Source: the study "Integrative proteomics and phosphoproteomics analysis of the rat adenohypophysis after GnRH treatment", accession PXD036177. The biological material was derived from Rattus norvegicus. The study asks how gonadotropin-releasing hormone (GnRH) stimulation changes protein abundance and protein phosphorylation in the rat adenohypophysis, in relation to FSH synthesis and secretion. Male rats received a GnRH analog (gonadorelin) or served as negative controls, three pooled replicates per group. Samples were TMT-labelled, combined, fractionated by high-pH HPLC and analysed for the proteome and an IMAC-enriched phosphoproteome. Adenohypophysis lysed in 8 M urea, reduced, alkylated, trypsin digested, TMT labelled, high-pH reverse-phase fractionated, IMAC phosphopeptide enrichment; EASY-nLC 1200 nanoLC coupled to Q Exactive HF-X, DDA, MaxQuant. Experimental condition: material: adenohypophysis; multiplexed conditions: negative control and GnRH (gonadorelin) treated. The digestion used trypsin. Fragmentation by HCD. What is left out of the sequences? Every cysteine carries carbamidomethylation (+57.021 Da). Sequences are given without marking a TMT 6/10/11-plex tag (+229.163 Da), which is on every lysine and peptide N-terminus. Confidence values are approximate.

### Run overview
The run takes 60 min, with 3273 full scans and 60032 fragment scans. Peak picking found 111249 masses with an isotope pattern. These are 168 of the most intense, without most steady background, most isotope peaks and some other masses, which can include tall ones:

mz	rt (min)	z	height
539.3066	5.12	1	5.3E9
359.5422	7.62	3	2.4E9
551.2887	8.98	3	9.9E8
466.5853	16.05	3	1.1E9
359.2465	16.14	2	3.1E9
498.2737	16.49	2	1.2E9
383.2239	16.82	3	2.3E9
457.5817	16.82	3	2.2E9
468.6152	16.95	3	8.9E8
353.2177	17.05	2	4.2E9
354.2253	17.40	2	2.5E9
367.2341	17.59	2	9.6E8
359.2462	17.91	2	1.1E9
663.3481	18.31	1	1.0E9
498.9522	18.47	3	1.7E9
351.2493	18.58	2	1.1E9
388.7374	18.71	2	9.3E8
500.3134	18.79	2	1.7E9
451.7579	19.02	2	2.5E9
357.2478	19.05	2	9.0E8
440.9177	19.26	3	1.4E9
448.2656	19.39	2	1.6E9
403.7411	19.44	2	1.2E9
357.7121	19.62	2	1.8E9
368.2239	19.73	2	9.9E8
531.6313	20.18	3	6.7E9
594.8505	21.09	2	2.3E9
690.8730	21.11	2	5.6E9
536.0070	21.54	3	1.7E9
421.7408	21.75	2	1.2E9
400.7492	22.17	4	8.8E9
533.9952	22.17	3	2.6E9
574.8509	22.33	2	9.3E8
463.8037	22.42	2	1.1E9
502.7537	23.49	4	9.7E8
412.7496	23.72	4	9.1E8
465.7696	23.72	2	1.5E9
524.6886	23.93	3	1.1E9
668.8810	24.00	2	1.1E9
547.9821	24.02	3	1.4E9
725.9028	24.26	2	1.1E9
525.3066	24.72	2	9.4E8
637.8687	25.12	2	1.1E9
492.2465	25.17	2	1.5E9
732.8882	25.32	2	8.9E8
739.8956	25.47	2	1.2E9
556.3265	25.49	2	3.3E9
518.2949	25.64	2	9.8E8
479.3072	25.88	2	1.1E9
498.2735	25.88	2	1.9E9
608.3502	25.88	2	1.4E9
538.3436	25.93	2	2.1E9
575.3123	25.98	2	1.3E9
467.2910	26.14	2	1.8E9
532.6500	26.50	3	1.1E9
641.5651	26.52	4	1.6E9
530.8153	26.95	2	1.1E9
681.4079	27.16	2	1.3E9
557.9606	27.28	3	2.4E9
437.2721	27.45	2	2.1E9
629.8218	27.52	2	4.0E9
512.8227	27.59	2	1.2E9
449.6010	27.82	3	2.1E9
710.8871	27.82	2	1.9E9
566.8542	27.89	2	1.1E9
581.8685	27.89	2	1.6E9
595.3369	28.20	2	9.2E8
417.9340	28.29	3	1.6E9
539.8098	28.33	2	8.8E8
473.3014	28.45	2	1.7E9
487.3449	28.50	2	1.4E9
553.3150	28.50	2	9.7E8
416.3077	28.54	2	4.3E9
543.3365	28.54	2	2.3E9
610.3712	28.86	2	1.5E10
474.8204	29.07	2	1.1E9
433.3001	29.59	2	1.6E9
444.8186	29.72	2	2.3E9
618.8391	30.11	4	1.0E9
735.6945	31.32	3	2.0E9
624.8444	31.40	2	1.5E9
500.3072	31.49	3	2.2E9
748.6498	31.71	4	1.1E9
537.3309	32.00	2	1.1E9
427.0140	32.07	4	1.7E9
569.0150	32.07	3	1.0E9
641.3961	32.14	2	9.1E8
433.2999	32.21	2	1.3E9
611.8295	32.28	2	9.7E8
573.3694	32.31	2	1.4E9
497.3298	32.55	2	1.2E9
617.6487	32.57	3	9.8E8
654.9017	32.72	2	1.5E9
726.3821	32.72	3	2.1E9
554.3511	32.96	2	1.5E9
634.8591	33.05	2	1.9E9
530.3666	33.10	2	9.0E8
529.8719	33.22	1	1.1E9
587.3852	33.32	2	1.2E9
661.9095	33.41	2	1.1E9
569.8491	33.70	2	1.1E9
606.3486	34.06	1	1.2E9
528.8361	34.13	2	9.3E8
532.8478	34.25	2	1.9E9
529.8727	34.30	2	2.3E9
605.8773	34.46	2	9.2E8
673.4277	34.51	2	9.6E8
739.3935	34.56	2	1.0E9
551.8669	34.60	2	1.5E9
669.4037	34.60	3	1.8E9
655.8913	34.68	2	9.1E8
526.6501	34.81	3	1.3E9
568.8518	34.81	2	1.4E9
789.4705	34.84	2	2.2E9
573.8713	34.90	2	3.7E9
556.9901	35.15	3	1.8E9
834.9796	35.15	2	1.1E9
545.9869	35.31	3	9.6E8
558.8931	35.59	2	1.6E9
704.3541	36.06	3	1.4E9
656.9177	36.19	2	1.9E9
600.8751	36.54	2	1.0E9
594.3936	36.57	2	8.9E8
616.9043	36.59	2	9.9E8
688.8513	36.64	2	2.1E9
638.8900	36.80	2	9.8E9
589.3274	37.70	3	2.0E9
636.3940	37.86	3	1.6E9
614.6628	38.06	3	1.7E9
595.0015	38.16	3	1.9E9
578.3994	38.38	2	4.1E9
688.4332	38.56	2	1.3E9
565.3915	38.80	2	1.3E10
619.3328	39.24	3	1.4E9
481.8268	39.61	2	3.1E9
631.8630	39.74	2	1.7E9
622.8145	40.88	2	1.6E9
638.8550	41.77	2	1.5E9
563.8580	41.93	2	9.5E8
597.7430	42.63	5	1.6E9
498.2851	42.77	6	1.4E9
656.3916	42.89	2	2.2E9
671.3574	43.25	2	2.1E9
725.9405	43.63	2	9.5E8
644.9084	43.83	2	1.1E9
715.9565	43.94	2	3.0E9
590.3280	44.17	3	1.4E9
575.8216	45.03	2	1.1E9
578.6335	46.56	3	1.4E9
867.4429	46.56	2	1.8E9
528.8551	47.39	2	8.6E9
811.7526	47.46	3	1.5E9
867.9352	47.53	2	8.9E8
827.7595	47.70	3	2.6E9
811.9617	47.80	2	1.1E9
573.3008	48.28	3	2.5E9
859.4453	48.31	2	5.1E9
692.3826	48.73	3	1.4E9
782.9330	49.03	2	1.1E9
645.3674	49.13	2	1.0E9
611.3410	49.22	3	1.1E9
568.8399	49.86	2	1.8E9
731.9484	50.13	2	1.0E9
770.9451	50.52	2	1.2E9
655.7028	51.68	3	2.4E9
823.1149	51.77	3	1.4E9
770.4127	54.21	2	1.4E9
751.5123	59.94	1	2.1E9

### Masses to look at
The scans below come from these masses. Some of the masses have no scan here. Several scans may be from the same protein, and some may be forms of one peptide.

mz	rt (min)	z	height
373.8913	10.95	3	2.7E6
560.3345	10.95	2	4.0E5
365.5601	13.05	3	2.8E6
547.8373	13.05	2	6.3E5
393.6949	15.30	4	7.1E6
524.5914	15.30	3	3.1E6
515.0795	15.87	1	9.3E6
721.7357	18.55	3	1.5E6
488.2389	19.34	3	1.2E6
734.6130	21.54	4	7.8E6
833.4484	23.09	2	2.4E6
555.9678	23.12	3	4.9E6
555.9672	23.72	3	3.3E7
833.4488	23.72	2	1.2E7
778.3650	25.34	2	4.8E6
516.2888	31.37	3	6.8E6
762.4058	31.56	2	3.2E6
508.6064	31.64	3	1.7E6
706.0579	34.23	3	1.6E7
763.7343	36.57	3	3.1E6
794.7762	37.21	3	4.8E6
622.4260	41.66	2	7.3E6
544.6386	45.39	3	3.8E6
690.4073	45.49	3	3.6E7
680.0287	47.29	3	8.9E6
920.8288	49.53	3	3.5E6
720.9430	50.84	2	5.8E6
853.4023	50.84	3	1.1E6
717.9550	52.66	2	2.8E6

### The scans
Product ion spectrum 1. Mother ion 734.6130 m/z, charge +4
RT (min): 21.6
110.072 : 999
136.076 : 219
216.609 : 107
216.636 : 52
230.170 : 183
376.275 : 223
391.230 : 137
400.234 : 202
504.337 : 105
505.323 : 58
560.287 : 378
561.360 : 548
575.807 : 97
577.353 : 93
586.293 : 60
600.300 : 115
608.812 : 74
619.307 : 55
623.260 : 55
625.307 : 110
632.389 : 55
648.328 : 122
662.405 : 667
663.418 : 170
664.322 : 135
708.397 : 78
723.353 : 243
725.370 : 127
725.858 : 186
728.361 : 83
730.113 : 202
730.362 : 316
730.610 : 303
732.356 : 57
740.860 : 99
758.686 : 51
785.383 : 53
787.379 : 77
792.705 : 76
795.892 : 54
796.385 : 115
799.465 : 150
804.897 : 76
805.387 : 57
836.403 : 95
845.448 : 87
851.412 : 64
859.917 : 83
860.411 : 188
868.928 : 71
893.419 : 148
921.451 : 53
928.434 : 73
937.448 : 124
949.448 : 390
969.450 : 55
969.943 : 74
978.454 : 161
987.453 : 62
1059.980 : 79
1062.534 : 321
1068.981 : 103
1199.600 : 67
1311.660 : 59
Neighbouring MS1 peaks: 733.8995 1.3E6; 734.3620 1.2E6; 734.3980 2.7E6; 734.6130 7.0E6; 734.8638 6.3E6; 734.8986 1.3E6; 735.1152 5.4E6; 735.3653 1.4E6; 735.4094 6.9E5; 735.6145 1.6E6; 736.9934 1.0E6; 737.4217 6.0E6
First choice: NTDYPELHQQNTDSTYHTGQK
Assignment confidence: 99%
Could also be: none in contention
Source protein: Golgin subfamily A member 5 (Golga5, Q3ZU82)
Ions assigned:
376.275: y(1)
504.337: y(2)
561.360: y(3)
662.405: y(4)
799.465: y(5)
400.234: y(5) 2+
575.807: y(8) 2+
740.860: y(11) 2+
804.897: y(12) 2+
868.928: y(13) 2+
937.448: y(14) 2+
625.307: y(14) 3+
560.287: b(3)
723.353: b(4)
949.448: b(6)
1062.534: b(7)
1199.600: b(8)
600.300: b(8) 2+
664.322: b(9) 2+
728.361: b(10) 2+
785.383: b(11) 2+
893.419: b(13) 2+
987.453: b(15) 2+
1068.981: b(16) 2+
758.686: b(17) 3+
391.230: y(5)-H2O 2+
732.356: y(11)-NH3 2+
795.892: y(12)-H2O 2+
796.385: y(12)-NH3 2+
859.917: y(13)-H2O 2+
860.411: y(13)-NH3 2+
928.434: b(14)-NH3 2+
978.454: b(15)-H2O 2+
1059.980: b(16)-H2O 2+
921.451: a(6)
730.113: precursor-H2O 4+
730.362: precursor-NH3 4+
110.072: immonium H
136.076: immonium Y
230.170: whole tag
730.610: precursor-NH3 4+ isotope

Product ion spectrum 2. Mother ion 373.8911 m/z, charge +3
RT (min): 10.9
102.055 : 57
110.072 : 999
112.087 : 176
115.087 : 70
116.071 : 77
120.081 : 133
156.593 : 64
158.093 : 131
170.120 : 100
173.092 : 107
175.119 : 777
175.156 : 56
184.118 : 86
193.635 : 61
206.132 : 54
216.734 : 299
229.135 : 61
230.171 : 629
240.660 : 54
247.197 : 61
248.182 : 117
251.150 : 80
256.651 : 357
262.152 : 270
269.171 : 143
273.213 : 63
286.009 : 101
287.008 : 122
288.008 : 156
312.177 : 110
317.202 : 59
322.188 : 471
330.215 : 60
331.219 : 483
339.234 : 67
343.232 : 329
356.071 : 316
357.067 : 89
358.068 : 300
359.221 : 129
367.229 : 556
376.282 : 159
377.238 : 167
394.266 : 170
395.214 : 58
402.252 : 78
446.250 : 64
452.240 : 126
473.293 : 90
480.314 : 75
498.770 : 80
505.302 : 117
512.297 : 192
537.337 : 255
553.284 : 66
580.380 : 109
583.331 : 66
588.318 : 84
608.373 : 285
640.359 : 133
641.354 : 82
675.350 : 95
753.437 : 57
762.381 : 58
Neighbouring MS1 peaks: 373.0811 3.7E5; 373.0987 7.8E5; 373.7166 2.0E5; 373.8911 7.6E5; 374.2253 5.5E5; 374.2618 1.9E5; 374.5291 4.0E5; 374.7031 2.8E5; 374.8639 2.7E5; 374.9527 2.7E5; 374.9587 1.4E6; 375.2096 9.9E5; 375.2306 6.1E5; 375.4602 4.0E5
First choice: HLGAHLSR
Assignment confidence: 99%
Could also be: none in contention
Source protein: Arf-GAP with GTPase, ANK repeat and PH domain-containing protein 3 (Agap3, A0A0G2K2D4)
Ions assigned:
175.119: y(1)
262.152: y(2)
512.297: y(4)
256.651: y(4) 2+
583.331: y(5)
640.359: y(6)
753.437: y(7)
367.229: b(1)
184.118: b(1) 2+
480.314: b(2)
240.660: b(2) 2+
537.337: b(3)
269.171: b(3) 2+
608.373: b(4)
158.093: y(1)-NH3
339.234: a(1)
580.380: a(4)
251.150: int. HL
322.188: int. AHL
110.072: immonium H
112.087: immonium R-NH3
230.171: whole tag

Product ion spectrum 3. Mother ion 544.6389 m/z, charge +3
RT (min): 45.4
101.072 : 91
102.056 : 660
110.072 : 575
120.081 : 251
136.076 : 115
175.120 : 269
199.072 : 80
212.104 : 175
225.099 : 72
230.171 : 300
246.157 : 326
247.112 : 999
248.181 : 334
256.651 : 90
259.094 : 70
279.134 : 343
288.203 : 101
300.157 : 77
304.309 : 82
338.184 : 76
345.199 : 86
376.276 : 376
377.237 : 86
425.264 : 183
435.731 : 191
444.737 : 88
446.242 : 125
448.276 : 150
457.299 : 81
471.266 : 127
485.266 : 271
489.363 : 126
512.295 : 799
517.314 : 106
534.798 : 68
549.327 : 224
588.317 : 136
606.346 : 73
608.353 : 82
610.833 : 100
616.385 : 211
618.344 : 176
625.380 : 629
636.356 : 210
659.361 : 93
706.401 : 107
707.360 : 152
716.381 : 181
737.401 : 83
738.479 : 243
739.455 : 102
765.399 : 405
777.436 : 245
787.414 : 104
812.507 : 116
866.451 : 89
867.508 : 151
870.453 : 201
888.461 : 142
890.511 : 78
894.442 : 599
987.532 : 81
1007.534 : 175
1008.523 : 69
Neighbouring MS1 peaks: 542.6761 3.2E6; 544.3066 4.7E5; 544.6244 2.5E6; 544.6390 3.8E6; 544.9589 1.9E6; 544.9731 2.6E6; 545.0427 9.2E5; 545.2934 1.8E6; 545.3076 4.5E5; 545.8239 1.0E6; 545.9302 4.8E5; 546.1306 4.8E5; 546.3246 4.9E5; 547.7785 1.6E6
First choice: FATSEELLSHLR
Assignment confidence: 99%
Could also be: none in contention
Source protein: Zinc finger protein 503 (Zfp503, G3V7W0)
Ions assigned:
175.120: y(1)
288.203: y(2)
425.264: y(3)
512.295: y(4)
256.651: y(4) 2+
625.380: y(5)
867.508: y(7)
377.237: b(1)
448.276: b(2)
549.327: b(3)
636.356: b(4)
765.399: b(5)
894.442: b(6)
1007.534: b(7)
608.353: y(5)-NH3
618.344: b(4)-H2O
737.401: a(5)
866.451: a(6)
338.184: int. LSH
102.056: immonium E
110.072: immonium H
120.081: immonium F
230.171: whole tag

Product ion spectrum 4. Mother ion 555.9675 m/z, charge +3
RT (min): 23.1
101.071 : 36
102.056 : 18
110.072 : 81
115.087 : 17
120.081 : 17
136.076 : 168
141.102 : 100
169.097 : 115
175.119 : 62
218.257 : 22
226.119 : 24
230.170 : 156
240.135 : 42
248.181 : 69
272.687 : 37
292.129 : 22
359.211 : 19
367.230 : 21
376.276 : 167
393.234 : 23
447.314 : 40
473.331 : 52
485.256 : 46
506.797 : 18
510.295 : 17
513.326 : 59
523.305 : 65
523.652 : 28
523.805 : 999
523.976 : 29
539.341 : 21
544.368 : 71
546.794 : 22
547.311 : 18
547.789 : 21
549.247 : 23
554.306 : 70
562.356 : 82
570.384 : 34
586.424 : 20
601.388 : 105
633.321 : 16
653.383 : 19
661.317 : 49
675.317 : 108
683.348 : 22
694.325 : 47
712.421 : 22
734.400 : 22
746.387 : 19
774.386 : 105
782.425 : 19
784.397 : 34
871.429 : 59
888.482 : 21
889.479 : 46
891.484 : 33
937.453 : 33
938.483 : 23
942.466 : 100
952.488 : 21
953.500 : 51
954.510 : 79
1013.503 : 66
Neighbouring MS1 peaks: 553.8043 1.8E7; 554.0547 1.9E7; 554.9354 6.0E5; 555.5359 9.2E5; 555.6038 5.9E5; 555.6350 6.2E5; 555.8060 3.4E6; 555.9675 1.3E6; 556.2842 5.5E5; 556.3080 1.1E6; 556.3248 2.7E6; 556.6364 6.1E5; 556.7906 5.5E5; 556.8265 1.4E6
First choice: N(deam)GSGEVYQGPAK
Assignment confidence: 95%
Could also be: none in contention
Source protein: Peroxisomal multifunctional enzyme type 2 (Hsd17b4, P97852)
Ions assigned:
376.276: y(1)
447.314: y(2)
544.368: y(3)
272.687: y(3) 2+
601.388: y(4)
675.317: b(5)
774.386: b(6)
937.453: b(7)
712.421: y(5)-NH3
746.387: a(6)
226.119: int. GPA
101.071: immonium Q
102.056: immonium E
136.076: immonium Y
230.170: whole tag

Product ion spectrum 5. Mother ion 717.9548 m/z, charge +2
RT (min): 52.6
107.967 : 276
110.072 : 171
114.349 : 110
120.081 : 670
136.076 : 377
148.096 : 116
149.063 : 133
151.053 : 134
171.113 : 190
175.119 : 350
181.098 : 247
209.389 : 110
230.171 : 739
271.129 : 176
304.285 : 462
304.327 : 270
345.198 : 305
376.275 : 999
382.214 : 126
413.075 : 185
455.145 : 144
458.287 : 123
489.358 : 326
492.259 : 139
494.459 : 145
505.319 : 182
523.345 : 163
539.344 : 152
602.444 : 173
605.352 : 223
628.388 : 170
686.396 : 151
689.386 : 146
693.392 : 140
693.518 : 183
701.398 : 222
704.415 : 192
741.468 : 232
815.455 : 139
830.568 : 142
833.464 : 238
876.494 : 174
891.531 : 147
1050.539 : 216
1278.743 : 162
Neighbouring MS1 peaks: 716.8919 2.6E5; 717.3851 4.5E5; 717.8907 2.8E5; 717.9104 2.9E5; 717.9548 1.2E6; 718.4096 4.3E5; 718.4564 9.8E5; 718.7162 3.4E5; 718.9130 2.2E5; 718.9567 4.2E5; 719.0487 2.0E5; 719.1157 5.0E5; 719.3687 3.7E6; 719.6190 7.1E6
First choice: DFLVEILK
Assignment confidence: 99%
Could also be: none in contention
Source protein: SPG11 vesicle trafficking associated, spatacsin (Spg11, A0A0G2JZP7)
Ions assigned:
376.275: y(1)
489.358: y(2)
602.444: y(3)
830.568: y(5)
345.198: b(1)
492.259: b(2)
605.352: b(3)
704.415: b(4)
833.464: b(5)
686.396: b(4)-H2O
815.455: b(5)-H2O
120.081: immonium F
230.171: whole tag

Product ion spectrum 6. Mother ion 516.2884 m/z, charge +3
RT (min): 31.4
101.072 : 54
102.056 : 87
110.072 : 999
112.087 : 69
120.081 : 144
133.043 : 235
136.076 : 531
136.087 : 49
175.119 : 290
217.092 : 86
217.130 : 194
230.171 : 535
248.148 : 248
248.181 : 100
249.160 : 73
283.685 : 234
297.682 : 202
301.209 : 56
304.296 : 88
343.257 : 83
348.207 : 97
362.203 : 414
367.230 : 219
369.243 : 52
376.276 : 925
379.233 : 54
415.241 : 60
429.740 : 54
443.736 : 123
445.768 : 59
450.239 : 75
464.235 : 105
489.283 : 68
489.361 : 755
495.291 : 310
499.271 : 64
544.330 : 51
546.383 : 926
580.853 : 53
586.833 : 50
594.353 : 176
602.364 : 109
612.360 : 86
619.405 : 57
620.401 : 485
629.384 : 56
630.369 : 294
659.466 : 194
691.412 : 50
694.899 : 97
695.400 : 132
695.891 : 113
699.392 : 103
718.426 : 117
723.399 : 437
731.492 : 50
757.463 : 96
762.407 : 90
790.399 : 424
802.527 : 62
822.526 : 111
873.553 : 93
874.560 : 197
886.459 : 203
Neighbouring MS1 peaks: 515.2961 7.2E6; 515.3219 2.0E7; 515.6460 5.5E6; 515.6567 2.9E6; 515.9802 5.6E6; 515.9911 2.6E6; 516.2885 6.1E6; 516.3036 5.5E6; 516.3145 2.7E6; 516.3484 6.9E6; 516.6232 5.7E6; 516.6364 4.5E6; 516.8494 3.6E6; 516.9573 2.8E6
First choice: EASICHMLK
Assignment confidence: 98%
Could also be: none in contention
Source protein: Peripheral plasma membrane protein CASK (Cask, Q62915)
Ions assigned:
376.276: y(1)
489.361: y(2)
620.401: y(3)
757.463: y(4)
379.233: y(4) 2+
630.369: b(4)
790.399: b(5)
464.235: b(6) 2+
499.271: b(3)-H2O
612.360: b(4)-H2O
489.283: a(3)
762.407: a(5)
102.056: immonium E
110.072: immonium H
133.043: immonium C(cam)
230.171: whole tag

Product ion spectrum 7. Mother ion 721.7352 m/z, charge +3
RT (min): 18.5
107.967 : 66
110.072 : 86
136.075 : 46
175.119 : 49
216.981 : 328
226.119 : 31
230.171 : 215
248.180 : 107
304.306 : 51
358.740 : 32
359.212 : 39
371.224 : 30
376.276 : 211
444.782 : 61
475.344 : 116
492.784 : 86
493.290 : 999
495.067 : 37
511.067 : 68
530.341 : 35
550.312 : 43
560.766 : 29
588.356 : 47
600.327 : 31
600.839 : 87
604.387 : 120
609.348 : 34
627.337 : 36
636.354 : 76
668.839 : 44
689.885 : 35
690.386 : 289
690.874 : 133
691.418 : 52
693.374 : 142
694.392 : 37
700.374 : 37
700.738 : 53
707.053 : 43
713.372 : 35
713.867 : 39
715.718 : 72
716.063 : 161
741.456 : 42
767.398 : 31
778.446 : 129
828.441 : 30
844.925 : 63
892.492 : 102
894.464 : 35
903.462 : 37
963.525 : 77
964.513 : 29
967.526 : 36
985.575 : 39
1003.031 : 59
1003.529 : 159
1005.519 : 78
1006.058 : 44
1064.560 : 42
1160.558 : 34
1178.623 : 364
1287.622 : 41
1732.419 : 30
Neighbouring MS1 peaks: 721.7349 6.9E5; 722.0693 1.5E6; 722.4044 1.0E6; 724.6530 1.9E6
First choice: EKGPN(deam)NTANSSEVK
Assignment confidence: 95%
Could also be: none in contention
Source protein: Zinc finger protein 800 (Zfp800, A0A0G2JY61)
Ions assigned:
376.276: y(1)
475.344: y(2)
604.387: y(3)
691.418: y(4)
778.446: y(5)
892.492: y(6)
963.525: y(7)
1178.623: y(9)
359.212: b(1)
358.740: b(2) 2+
985.575: b(5)
493.290: b(5) 2+
550.312: b(6) 2+
600.839: b(7) 2+
636.354: b(8) 2+
693.374: b(9) 2+
844.925: b(12) 2+
894.464: b(13) 2+
716.063: precursor-NH3 3+
230.171: whole tag

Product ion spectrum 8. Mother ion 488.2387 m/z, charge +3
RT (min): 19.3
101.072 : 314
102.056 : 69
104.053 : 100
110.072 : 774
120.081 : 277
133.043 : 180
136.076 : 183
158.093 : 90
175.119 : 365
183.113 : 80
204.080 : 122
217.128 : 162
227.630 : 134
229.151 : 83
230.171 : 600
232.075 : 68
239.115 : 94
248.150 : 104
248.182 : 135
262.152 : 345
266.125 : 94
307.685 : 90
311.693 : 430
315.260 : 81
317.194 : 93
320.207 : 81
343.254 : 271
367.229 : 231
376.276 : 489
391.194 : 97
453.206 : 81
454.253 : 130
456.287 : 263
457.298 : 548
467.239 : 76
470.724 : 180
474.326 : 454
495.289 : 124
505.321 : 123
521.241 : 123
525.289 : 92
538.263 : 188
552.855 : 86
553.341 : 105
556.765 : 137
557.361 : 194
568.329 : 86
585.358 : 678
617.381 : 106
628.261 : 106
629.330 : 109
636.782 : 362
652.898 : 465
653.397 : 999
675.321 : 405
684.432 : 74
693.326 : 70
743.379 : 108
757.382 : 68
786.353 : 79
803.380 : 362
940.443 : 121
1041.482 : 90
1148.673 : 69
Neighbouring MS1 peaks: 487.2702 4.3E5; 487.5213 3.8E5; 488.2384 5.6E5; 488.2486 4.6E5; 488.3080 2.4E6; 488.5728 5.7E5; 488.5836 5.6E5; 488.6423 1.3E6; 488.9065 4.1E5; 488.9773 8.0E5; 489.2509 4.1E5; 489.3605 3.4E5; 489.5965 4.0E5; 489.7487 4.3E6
First choice: MSVEDM(ox)AHAAR
Assignment confidence: 40%
Could also be: M(ox)SVEDMAHAAR - 25%; something unlisted - 35%
Positional isomers that this scan does not fully resolve.
Source protein: Up-regulator of cell proliferation (Urgcp, A0A8I6AE57), if the peptide is right
Ions assigned (best match):
175.119: y(1)
317.194: y(3)
454.253: y(4)
227.630: y(4) 2+
525.289: y(5)
158.093: y(1)-NH3
102.056: immonium E
104.053: immonium M
110.072: immonium H
230.171: whole tag

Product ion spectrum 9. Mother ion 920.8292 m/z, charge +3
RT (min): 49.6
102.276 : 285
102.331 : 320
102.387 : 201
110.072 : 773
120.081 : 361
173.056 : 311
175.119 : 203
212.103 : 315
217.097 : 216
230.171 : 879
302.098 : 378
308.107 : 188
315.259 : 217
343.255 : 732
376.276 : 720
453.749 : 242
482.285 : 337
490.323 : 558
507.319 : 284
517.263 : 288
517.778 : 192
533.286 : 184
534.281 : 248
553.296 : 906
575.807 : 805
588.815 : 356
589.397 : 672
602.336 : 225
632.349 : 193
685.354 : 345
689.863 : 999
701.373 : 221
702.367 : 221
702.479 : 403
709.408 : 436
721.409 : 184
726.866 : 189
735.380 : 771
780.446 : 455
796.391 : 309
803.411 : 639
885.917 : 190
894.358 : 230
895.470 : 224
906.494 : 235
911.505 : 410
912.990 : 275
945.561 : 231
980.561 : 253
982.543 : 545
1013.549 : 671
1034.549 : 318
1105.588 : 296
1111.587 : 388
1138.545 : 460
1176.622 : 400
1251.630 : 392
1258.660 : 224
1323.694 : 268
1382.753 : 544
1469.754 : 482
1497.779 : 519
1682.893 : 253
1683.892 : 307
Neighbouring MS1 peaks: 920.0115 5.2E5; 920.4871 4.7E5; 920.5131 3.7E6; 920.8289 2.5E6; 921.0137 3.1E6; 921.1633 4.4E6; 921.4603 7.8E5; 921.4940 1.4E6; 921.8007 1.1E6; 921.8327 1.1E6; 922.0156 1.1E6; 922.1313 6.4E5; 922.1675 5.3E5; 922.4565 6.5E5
First choice: LSGDSNPLHIDPSFASIAGFEK
Assignment confidence: 99%
Could also be: none in contention
Source protein: Peroxisomal multifunctional enzyme type 2 (Hsd17b4, P97852)
Ions assigned:
376.276: y(1)
709.408: y(4)
780.446: y(5)
980.561: y(7)
1382.753: y(11)
1497.779: y(12)
343.255: b(1)
602.336: b(4)
803.411: b(6)
1013.549: b(8)
575.807: b(9) 2+
632.349: b(10) 2+
689.863: b(11) 2+
315.259: a(1)
110.072: immonium H
120.081: immonium F
230.171: whole tag

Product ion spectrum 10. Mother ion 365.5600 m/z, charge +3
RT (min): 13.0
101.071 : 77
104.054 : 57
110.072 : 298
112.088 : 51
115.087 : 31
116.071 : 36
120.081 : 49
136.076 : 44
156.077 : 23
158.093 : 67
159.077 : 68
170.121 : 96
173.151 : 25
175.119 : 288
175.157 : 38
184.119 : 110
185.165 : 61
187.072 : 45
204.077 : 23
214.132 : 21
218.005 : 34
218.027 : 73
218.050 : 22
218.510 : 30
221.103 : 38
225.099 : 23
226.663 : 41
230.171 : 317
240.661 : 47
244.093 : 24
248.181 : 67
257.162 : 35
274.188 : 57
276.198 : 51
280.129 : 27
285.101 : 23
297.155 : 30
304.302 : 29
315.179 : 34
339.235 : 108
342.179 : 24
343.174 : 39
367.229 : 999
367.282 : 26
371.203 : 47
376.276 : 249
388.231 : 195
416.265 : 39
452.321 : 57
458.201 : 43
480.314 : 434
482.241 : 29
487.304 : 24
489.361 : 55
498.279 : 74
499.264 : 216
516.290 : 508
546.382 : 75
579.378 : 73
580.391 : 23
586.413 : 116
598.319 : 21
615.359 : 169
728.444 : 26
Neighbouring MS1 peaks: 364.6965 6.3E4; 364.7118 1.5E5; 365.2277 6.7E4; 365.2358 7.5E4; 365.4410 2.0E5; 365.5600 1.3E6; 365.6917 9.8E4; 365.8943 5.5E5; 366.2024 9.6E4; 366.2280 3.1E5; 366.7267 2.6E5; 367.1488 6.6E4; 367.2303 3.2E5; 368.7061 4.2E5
First choice: HLVQNVR
Assignment confidence: 99%
Could also be: none in contention
Source protein: Heparan-sulfate 6-O-sulfotransferase (Hs6st1, D4A6E6)
Ions assigned:
175.119: y(1)
274.188: y(2)
388.231: y(3)
516.290: y(4)
615.359: y(5)
728.444: y(6)
367.229: b(1)
184.119: b(1) 2+
480.314: b(2)
240.661: b(2) 2+
579.378: b(3)
158.093: y(1)-NH3
257.162: y(2)-NH3
371.203: y(3)-NH3
498.279: y(4)-H2O
499.264: y(4)-NH3
339.235: a(1)
452.321: a(2)
342.179: int. VQN
101.071: immonium Q
110.072: immonium H
112.088: immonium R-NH3
230.171: whole tag

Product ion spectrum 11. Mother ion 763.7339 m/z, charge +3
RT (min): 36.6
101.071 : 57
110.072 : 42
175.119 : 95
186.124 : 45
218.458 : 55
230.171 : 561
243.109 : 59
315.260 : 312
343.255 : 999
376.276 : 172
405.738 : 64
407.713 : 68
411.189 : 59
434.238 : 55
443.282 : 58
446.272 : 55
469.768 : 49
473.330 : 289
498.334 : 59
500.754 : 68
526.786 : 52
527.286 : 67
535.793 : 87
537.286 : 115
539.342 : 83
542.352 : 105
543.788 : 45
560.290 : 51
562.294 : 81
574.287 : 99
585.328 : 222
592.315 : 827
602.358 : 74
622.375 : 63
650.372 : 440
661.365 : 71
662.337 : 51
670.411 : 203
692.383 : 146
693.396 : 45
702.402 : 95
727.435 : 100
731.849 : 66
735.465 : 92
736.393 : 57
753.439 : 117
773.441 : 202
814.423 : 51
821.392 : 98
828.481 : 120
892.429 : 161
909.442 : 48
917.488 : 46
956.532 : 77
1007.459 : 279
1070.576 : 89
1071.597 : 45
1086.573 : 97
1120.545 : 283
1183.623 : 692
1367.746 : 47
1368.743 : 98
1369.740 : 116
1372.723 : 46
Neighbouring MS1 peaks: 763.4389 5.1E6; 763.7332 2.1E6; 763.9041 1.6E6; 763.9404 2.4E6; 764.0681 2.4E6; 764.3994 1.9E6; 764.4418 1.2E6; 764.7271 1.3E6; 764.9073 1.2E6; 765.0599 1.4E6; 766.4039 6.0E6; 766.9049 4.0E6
First choice: VNVQGTQNVIDACVQTGTR
Assignment confidence: 99%
Could also be: none in contention
Source protein: 3 beta-hydroxysteroid dehydrogenase type 7 (Hsd3b7, O35048)
Ions assigned:
175.119: y(1)
434.238: y(4)
562.294: y(5)
661.365: y(6)
821.392: y(7)
892.429: y(8)
1007.459: y(9)
1120.545: y(10)
443.282: b(2)
542.352: b(3)
670.411: b(4)
727.435: b(5)
828.481: b(6)
956.532: b(7)
1070.576: b(8)
101.071: immonium Q
230.171: whole tag

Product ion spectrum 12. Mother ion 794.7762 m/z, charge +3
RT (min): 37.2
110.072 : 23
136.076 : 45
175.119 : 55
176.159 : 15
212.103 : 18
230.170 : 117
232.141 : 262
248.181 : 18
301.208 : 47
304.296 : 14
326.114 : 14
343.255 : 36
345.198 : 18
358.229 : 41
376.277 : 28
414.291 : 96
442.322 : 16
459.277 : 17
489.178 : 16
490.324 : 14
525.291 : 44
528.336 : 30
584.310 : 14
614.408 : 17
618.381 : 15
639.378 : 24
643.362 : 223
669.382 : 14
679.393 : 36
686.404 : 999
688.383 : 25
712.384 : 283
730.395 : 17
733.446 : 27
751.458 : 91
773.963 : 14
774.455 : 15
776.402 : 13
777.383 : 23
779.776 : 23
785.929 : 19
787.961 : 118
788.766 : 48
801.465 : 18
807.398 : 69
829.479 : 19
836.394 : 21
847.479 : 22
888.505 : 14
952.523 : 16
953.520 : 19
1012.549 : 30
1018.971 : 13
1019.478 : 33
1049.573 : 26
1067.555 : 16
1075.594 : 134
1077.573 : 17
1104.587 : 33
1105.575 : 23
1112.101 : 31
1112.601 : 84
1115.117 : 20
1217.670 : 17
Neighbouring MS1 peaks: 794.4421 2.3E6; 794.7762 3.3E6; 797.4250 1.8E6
First choice: QTTQISSELKPYVTDGR picked at isotope +1
Assignment confidence: 99%
Could also be: none in contention
Source protein: Oxidoreductase NAD-binding domain-containing protein 1 (Oxnad1, A6KFX2)
Ions assigned:
175.119: y(1)
232.141: y(2)
807.398: y(7)
639.378: y(9) 2+
847.479: y(13) 2+
1012.549: y(16) 2+
358.229: b(1)
459.277: b(2)
688.383: b(4)
801.465: b(5)
888.505: b(6)
1104.587: b(8)
1217.670: b(9)
787.961: b(10) 2+
1075.594: b(15) 2+
953.520: y(15)-NH3 2+
788.766: precursor-NH3 3+
618.381: int. KPY
136.076: immonium Y
230.170: whole tag

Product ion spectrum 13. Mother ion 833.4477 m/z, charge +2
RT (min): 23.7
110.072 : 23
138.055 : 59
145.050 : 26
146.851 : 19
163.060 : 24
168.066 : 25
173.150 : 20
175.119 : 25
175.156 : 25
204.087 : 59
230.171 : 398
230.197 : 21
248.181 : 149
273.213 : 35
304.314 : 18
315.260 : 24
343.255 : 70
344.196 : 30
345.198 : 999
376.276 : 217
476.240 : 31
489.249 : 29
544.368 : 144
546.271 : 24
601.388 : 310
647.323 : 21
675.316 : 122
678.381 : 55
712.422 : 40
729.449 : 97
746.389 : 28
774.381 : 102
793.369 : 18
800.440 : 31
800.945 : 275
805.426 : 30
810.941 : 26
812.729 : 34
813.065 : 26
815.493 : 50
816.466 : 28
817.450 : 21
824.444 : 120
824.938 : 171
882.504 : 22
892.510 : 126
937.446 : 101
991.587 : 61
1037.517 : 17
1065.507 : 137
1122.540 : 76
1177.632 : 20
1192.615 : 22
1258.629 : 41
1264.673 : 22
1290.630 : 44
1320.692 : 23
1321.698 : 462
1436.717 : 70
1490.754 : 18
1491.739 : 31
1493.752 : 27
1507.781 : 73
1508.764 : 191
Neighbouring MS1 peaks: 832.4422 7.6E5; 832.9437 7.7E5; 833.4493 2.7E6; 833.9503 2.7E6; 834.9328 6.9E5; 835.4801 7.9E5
The same neutral mass as scan 4, in a different charge state. Shared peaks include that scan's b(5), b(6), b(7), y(1), y(3) and y(4).
First choice: N(deam)GSGEVYQGPAK
Assignment confidence: 99%
Could also be: none in contention
Source protein: Peroxisomal multifunctional enzyme type 2 (Hsd17b4, P97852)
Ions assigned:
376.276: y(1)
544.368: y(3)
601.388: y(4)
729.449: y(5)
892.510: y(6)
991.587: y(7)
1177.632: y(9)
1264.673: y(10)
1321.698: y(11)
345.198: b(1)
489.249: b(3)
546.271: b(4)
675.316: b(5)
774.381: b(6)
937.446: b(7)
1065.507: b(8)
1122.540: b(9)
1290.630: b(11)
712.422: y(5)-NH3
647.323: a(5)
746.389: a(6)
1037.517: a(8)
824.444: precursor-H2O 2+
824.938: precursor-NH3 2+
230.171: whole tag

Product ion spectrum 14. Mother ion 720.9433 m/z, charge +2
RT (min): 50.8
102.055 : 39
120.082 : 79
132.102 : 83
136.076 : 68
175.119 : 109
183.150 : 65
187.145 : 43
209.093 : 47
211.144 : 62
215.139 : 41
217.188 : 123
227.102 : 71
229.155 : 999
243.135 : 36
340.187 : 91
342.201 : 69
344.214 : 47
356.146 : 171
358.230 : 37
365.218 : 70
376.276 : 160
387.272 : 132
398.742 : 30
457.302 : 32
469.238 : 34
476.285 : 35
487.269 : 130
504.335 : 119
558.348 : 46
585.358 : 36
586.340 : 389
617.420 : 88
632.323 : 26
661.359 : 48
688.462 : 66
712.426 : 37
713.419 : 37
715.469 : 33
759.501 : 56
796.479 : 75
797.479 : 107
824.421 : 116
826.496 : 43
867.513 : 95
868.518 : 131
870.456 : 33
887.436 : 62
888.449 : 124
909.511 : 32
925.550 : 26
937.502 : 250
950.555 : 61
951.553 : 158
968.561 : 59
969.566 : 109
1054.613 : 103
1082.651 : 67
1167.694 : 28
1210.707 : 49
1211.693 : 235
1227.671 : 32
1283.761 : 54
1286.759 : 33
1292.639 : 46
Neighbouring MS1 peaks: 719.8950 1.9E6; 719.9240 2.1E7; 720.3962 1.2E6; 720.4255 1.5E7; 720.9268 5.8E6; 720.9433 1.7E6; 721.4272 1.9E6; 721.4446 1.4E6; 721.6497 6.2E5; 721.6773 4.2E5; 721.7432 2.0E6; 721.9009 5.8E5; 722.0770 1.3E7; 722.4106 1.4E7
First choice: NIQQLIDLVR
Assignment confidence: 90%
Could also be: none in contention
Source protein: Up-regulator of cell proliferation (Urgcp, A0A8I6AE57)
Ions assigned:
175.119: y(1)
387.272: y(3)
344.214: b(1)
457.302: b(2)
585.358: b(3)
713.419: b(4)
826.496: b(5)
1054.613: b(7)
1167.694: b(8)
712.426: precursor-NH3 2+

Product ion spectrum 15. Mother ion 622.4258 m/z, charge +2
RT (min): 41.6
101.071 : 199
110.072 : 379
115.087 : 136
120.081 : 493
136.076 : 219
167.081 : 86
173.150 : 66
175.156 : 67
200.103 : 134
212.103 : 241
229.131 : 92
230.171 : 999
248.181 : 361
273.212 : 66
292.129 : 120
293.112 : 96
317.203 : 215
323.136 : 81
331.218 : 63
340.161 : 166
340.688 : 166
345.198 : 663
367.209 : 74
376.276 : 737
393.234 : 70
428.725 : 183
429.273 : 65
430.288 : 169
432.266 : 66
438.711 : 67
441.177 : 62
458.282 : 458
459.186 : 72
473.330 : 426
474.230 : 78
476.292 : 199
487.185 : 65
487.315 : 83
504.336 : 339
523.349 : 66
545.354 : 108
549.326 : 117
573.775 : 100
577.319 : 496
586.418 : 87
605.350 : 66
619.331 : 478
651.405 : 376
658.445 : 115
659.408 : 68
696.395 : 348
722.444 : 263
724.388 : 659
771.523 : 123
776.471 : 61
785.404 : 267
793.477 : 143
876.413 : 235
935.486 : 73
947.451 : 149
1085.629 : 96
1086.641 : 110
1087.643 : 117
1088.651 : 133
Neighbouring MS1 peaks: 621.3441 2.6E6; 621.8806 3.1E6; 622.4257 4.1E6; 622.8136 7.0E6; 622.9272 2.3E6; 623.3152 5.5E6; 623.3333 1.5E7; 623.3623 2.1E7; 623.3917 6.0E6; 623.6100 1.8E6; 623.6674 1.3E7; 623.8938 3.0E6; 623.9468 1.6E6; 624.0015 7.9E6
First choice: TTLILPK
Assignment confidence: 75%
Could also be: TTIILPK - 15%
The I/L forms fit the peaks equally well.
Source protein: Interactor of little elongation complex ELL subunit 1 (Ice1, A0A8I6AEG0)
Ions assigned (best match):
376.276: y(1)
473.330: y(2)
586.418: y(3)
331.218: b(1)
432.266: b(2)
545.354: b(3)
658.445: b(4)
771.523: b(5)
230.171: whole tag

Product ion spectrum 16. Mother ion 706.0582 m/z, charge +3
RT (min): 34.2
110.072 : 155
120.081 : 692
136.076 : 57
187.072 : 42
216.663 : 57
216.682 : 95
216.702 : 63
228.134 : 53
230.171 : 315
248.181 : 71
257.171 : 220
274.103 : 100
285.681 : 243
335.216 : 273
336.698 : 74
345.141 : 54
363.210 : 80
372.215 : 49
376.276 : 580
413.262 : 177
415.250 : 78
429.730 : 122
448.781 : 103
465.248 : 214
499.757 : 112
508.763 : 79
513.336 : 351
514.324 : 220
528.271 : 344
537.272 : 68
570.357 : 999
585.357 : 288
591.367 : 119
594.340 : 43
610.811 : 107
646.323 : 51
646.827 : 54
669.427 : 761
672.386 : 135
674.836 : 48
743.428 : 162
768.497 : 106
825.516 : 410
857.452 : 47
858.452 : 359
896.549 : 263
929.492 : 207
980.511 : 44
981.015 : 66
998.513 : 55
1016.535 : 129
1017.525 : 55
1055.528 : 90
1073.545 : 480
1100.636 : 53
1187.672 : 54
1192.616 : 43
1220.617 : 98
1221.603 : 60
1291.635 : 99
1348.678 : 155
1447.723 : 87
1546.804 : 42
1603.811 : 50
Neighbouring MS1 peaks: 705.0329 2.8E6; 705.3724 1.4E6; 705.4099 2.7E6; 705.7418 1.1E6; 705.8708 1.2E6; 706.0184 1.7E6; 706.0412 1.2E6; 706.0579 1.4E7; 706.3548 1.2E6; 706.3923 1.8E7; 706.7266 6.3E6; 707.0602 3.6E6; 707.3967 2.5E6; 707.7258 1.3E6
First choice: GQVASADASGFAGVVGHK
Assignment confidence: 99%
Could also be: none in contention
Source protein: Peroxisomal multifunctional enzyme type 2 (Hsd17b4, P97852)
Ions assigned:
376.276: y(1)
513.336: y(2)
257.171: y(2) 2+
570.357: y(3)
285.681: y(3) 2+
669.427: y(4)
335.216: y(4) 2+
768.497: y(5)
825.516: y(6)
413.262: y(6) 2+
896.549: y(7)
448.781: y(7) 2+
1100.636: y(9)
1187.672: y(10)
594.340: y(10) 2+
415.250: b(2)
514.324: b(3)
585.357: b(4)
672.386: b(5)
743.428: b(6)
858.452: b(7)
929.492: b(8)
1016.535: b(9)
1073.545: b(10)
1220.617: b(11)
1291.635: b(12)
1348.678: b(13)
1447.723: b(14)
1546.804: b(15)
1603.811: b(16)
998.513: b(9)-H2O
1055.528: b(10)-H2O
1192.616: a(11)
187.072: int. AD
228.134: int. QV
274.103: int. SAD
345.141: int. ASAD
110.072: immonium H
120.081: immonium F
230.171: whole tag

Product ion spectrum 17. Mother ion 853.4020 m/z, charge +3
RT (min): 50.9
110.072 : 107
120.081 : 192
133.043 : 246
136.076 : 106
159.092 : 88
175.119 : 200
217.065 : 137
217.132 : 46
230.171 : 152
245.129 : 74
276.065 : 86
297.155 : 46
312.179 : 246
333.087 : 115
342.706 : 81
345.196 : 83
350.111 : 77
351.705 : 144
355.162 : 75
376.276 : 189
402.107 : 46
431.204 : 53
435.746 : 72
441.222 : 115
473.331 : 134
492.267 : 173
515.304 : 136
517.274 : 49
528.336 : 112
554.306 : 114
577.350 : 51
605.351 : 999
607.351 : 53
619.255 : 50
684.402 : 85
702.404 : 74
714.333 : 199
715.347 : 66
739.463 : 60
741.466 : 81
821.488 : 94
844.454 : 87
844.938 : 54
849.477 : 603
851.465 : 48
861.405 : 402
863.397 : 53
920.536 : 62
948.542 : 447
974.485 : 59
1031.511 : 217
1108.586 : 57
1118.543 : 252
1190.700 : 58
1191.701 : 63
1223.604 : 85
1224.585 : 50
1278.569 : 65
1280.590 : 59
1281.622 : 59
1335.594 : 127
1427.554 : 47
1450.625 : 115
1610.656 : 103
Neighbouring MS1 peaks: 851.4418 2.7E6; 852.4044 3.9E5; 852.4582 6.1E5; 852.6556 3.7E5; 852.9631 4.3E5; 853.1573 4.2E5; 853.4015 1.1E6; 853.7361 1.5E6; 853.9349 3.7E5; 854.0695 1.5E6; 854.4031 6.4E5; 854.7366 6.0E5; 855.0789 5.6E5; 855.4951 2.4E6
First choice: DFLPFVCDGCSGIFCLEHR
Assignment confidence: 99%
Could also be: none in contention
Source protein: AN1-type zinc finger protein 1 (Zfand1, A6IH39)
Ions assigned:
175.119: y(1)
312.179: y(2)
441.222: y(3)
554.306: y(4)
714.333: y(5)
861.405: y(6)
431.204: y(6) 2+
974.485: y(7)
1031.511: y(8)
1118.543: y(9)
1278.569: y(10)
1335.594: y(11)
1450.625: y(12)
1610.656: y(13)
345.196: b(1)
492.267: b(2)
605.351: b(3)
702.404: b(4)
849.477: b(5)
948.542: b(6)
1223.604: b(8)
577.350: a(3)
217.132: int. PF-CO
245.129: int. PF
276.065: int. CD
333.087: int. CDG
619.255: int. PFVCD
110.072: immonium H
120.081: immonium F
133.043: immonium C(cam)
230.171: whole tag

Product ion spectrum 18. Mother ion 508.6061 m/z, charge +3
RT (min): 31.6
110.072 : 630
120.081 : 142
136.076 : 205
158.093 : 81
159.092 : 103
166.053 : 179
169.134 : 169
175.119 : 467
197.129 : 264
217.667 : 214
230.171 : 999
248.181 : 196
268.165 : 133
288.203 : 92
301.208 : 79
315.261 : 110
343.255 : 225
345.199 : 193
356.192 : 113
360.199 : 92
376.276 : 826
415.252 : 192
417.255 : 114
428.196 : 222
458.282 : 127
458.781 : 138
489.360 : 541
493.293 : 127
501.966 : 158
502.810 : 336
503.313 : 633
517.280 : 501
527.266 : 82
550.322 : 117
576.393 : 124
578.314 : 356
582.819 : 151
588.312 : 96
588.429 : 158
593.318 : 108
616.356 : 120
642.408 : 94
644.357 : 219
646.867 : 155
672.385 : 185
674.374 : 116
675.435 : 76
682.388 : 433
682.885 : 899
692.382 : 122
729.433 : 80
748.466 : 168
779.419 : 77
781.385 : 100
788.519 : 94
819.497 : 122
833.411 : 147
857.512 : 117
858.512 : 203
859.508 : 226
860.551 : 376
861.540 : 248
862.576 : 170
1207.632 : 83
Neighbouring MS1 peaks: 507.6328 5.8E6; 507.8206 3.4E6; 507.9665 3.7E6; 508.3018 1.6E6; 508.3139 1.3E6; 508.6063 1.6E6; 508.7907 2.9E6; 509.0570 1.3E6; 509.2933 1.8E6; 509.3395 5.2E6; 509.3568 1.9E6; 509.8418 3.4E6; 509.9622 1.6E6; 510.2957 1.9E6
First choice: ANYISSAADNIR
Assignment confidence: 99%
Could also be: none in contention
Source protein: Golgin subfamily A member 5 (Golga5, Q3ZU82)
Ions assigned:
175.119: y(1)
288.203: y(2)
517.280: y(4)
588.312: y(5)
833.411: y(8)
301.208: b(1)
415.252: b(2)
578.314: b(3)
158.093: y(1)-NH3
674.374: b(4)-NH3
550.322: a(3)
136.076: immonium Y
230.171: whole tag

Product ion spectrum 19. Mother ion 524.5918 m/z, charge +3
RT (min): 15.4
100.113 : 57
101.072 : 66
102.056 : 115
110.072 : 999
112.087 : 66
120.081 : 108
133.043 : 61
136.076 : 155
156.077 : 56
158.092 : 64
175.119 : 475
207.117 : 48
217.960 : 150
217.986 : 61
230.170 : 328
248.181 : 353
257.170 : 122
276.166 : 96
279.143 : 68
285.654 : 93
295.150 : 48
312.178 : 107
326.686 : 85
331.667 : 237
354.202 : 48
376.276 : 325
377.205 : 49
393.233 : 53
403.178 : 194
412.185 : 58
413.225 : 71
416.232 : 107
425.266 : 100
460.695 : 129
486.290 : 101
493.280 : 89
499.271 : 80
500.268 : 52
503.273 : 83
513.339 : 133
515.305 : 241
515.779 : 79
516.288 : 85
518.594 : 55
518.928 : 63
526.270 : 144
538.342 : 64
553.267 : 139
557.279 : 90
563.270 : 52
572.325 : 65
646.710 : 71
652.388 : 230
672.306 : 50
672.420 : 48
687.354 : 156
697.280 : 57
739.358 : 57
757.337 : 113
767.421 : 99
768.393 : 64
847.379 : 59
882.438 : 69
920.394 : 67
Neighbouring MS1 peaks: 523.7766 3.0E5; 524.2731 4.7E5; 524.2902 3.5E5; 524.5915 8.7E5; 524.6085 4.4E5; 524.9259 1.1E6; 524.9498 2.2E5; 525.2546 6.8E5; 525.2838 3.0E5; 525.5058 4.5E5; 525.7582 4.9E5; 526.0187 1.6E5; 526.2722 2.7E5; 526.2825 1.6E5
First choice: YCHDN(deam)NIIHR
Assignment confidence: 99%
Could also be: none in contention
Source protein: Peripheral plasma membrane protein CASK (Cask, Q62915)
Ions assigned:
175.119: y(1)
312.178: y(2)
425.266: y(3)
538.342: y(4)
652.388: y(5)
767.421: y(6)
882.438: y(7)
393.233: b(1)
553.267: b(2)
403.178: b(4) 2+
920.394: b(5)
460.695: b(5) 2+
158.092: y(1)-NH3
295.150: y(2)-NH3
672.306: b(3)-H2O
518.594: precursor-H2O 3+
110.072: immonium H
112.087: immonium R-NH3
133.043: immonium C(cam)
136.076: immonium Y
230.170: whole tag
518.928: precursor-H2O 3+ isotope

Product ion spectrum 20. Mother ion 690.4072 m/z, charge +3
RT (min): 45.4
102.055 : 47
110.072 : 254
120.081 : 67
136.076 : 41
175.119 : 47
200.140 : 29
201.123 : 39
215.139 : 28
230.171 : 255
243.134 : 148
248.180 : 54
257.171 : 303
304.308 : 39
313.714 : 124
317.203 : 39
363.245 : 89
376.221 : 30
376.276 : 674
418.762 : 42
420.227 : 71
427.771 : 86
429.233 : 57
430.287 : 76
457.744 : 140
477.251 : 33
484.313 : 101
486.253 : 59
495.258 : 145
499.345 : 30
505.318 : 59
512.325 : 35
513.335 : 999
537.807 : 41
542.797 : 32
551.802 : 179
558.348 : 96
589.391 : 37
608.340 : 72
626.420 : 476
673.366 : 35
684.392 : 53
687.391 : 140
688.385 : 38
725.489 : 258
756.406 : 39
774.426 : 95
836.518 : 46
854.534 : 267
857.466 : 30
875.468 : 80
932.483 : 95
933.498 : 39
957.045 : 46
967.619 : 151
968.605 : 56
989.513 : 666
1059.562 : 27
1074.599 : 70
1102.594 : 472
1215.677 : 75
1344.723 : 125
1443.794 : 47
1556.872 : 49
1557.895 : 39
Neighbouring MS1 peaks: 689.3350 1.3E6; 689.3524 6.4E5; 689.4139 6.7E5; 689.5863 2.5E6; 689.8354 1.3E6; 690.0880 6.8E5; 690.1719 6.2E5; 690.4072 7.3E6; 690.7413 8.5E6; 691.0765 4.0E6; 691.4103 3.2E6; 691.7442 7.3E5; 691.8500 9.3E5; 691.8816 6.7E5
First choice: SIQESTGGIIEVLHK
Assignment confidence: 99%
Could also be: none in contention
Source protein: Peroxisomal multifunctional enzyme type 2 (Hsd17b4, P97852)
Ions assigned:
376.276: y(1)
513.335: y(2)
257.171: y(2) 2+
626.420: y(3)
313.714: y(3) 2+
725.489: y(4)
363.245: y(4) 2+
854.534: y(5)
427.771: y(5) 2+
967.619: y(6)
484.313: y(6) 2+
317.203: b(1)
430.287: b(2)
558.348: b(3)
687.391: b(4)
774.426: b(5)
875.468: b(6)
932.483: b(7)
989.513: b(8)
1102.594: b(9)
1215.677: b(10)
1344.723: b(11)
1443.794: b(12)
1556.872: b(13)
836.518: y(5)-H2O
418.762: y(5)-H2O 2+
756.406: b(5)-H2O
857.466: b(6)-H2O
1074.599: a(9)
215.139: int. IE-CO
243.134: int. IE
102.055: immonium E
110.072: immonium H
230.171: whole tag

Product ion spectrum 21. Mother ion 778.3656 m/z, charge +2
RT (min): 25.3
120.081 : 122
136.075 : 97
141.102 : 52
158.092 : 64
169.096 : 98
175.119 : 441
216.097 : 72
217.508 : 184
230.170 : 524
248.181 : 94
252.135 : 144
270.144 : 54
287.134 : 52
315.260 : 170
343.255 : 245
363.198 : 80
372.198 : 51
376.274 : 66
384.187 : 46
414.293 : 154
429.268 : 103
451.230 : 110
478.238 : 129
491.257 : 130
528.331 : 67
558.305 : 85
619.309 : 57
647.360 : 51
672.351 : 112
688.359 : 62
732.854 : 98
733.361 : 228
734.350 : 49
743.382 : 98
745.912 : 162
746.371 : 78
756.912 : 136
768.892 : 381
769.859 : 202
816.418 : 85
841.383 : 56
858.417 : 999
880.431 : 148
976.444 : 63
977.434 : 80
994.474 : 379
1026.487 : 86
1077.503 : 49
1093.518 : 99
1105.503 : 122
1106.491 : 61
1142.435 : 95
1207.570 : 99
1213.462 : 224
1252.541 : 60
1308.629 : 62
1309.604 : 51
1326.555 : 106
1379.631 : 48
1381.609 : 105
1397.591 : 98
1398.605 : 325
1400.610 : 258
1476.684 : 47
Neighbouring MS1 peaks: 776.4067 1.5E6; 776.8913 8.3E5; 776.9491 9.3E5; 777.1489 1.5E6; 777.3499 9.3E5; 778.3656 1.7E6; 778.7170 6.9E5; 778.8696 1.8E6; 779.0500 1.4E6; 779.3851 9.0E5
First choice: LANCQCEFER
Assignment confidence: 99%
Could also be: none in contention
Source protein: Bromodomain containing 7 (Brd7, A0A0G2JTM7)
Ions assigned:
175.119: y(1)
451.230: y(3)
1142.435: y(8)
1213.462: y(9)
343.255: b(1)
414.293: b(2)
528.331: b(3)
688.359: b(4)
816.418: b(5)
976.444: b(6)
1105.503: b(7)
1252.541: b(8)
1381.609: b(9)
158.092: y(1)-NH3
287.134: y(2)-NH3
315.260: a(1)
1077.503: a(7)
769.859: precursor-NH3 2+
120.081: immonium F
230.170: whole tag

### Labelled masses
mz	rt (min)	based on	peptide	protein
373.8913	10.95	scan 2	HLGAHLSR	Agap3
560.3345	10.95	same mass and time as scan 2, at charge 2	HLGAHLSR	Agap3
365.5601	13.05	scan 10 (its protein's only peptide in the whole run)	HLVQNVR	Hs6st1 (rests on one peptide)
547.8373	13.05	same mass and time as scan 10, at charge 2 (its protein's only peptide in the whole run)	HLVQNVR	Hs6st1 (rests on one peptide)
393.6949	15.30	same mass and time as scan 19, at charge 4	YCHDN(deam)NIIHR	Cask
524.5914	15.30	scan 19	YCHDN(deam)NIIHR	Cask
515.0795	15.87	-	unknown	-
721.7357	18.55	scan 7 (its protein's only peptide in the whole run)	EKGPN(deam)NTANSSEVK	Zfp800 (rests on one peptide)
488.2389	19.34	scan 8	MSVEDM(ox)AHAAR (only a guess)	Urgcp, if the peptide is right
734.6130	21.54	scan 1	NTDYPELHQQNTDSTYHTGQK	Golga5
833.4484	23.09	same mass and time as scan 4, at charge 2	N(deam)GSGEVYQGPAK	Hsd17b4
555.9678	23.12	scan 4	N(deam)GSGEVYQGPAK	Hsd17b4
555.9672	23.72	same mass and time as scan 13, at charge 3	N(deam)GSGEVYQGPAK	Hsd17b4
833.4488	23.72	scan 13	N(deam)GSGEVYQGPAK	Hsd17b4
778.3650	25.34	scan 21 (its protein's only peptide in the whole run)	LANCQCEFER	Brd7 (rests on one peptide)
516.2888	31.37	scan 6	EASICHMLK	Cask
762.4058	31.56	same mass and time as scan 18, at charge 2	ANYISSAADNIR	Golga5
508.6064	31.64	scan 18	ANYISSAADNIR	Golga5
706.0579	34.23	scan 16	GQVASADASGFAGVVGHK	Hsd17b4
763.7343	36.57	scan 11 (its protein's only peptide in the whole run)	VNVQGTQNVIDACVQTGTR	Hsd3b7 (rests on one peptide)
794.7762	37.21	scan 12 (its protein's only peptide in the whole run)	QTTQISSELKPYVTDGR picked at isotope +1	Oxnad1 (rests on one peptide)
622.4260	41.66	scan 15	TTLILPK (I or L uncertain)	Ice1
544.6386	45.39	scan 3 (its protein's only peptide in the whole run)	FATSEELLSHLR	Zfp503 (rests on one peptide)
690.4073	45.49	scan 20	SIQESTGGIIEVLHK	Hsd17b4
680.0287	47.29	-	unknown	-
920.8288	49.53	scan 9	LSGDSNPLHIDPSFASIAGFEK	Hsd17b4
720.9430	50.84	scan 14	NIQQLIDLVR	Urgcp
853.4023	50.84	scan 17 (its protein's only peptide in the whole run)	DFLPFVCDGCSGIFCLEHR	Zfand1 (rests on one peptide)
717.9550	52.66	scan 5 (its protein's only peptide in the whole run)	DFLVEILK	Spg11 (rests on one peptide)

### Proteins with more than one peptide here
- Scans 1 and 18: 2 peptides of Golgin subfamily A member 5 (Golga5, Q3ZU82). These scans cover residues 39-71 of its 728 residues.
- Scans 4, 9, 13, 16 and 20: 4 peptides of Peroxisomal multifunctional enzyme type 2 (Hsd17b4, P97852). These scans cover residues 287-301, 313-330, 506-527 and 669-680 of its 735 residues.
- Scans 6 and 19: 2 peptides of Peripheral plasma membrane protein CASK (Cask, Q62915). These scans cover residues 62-70 and 131-140 of its 909 residues.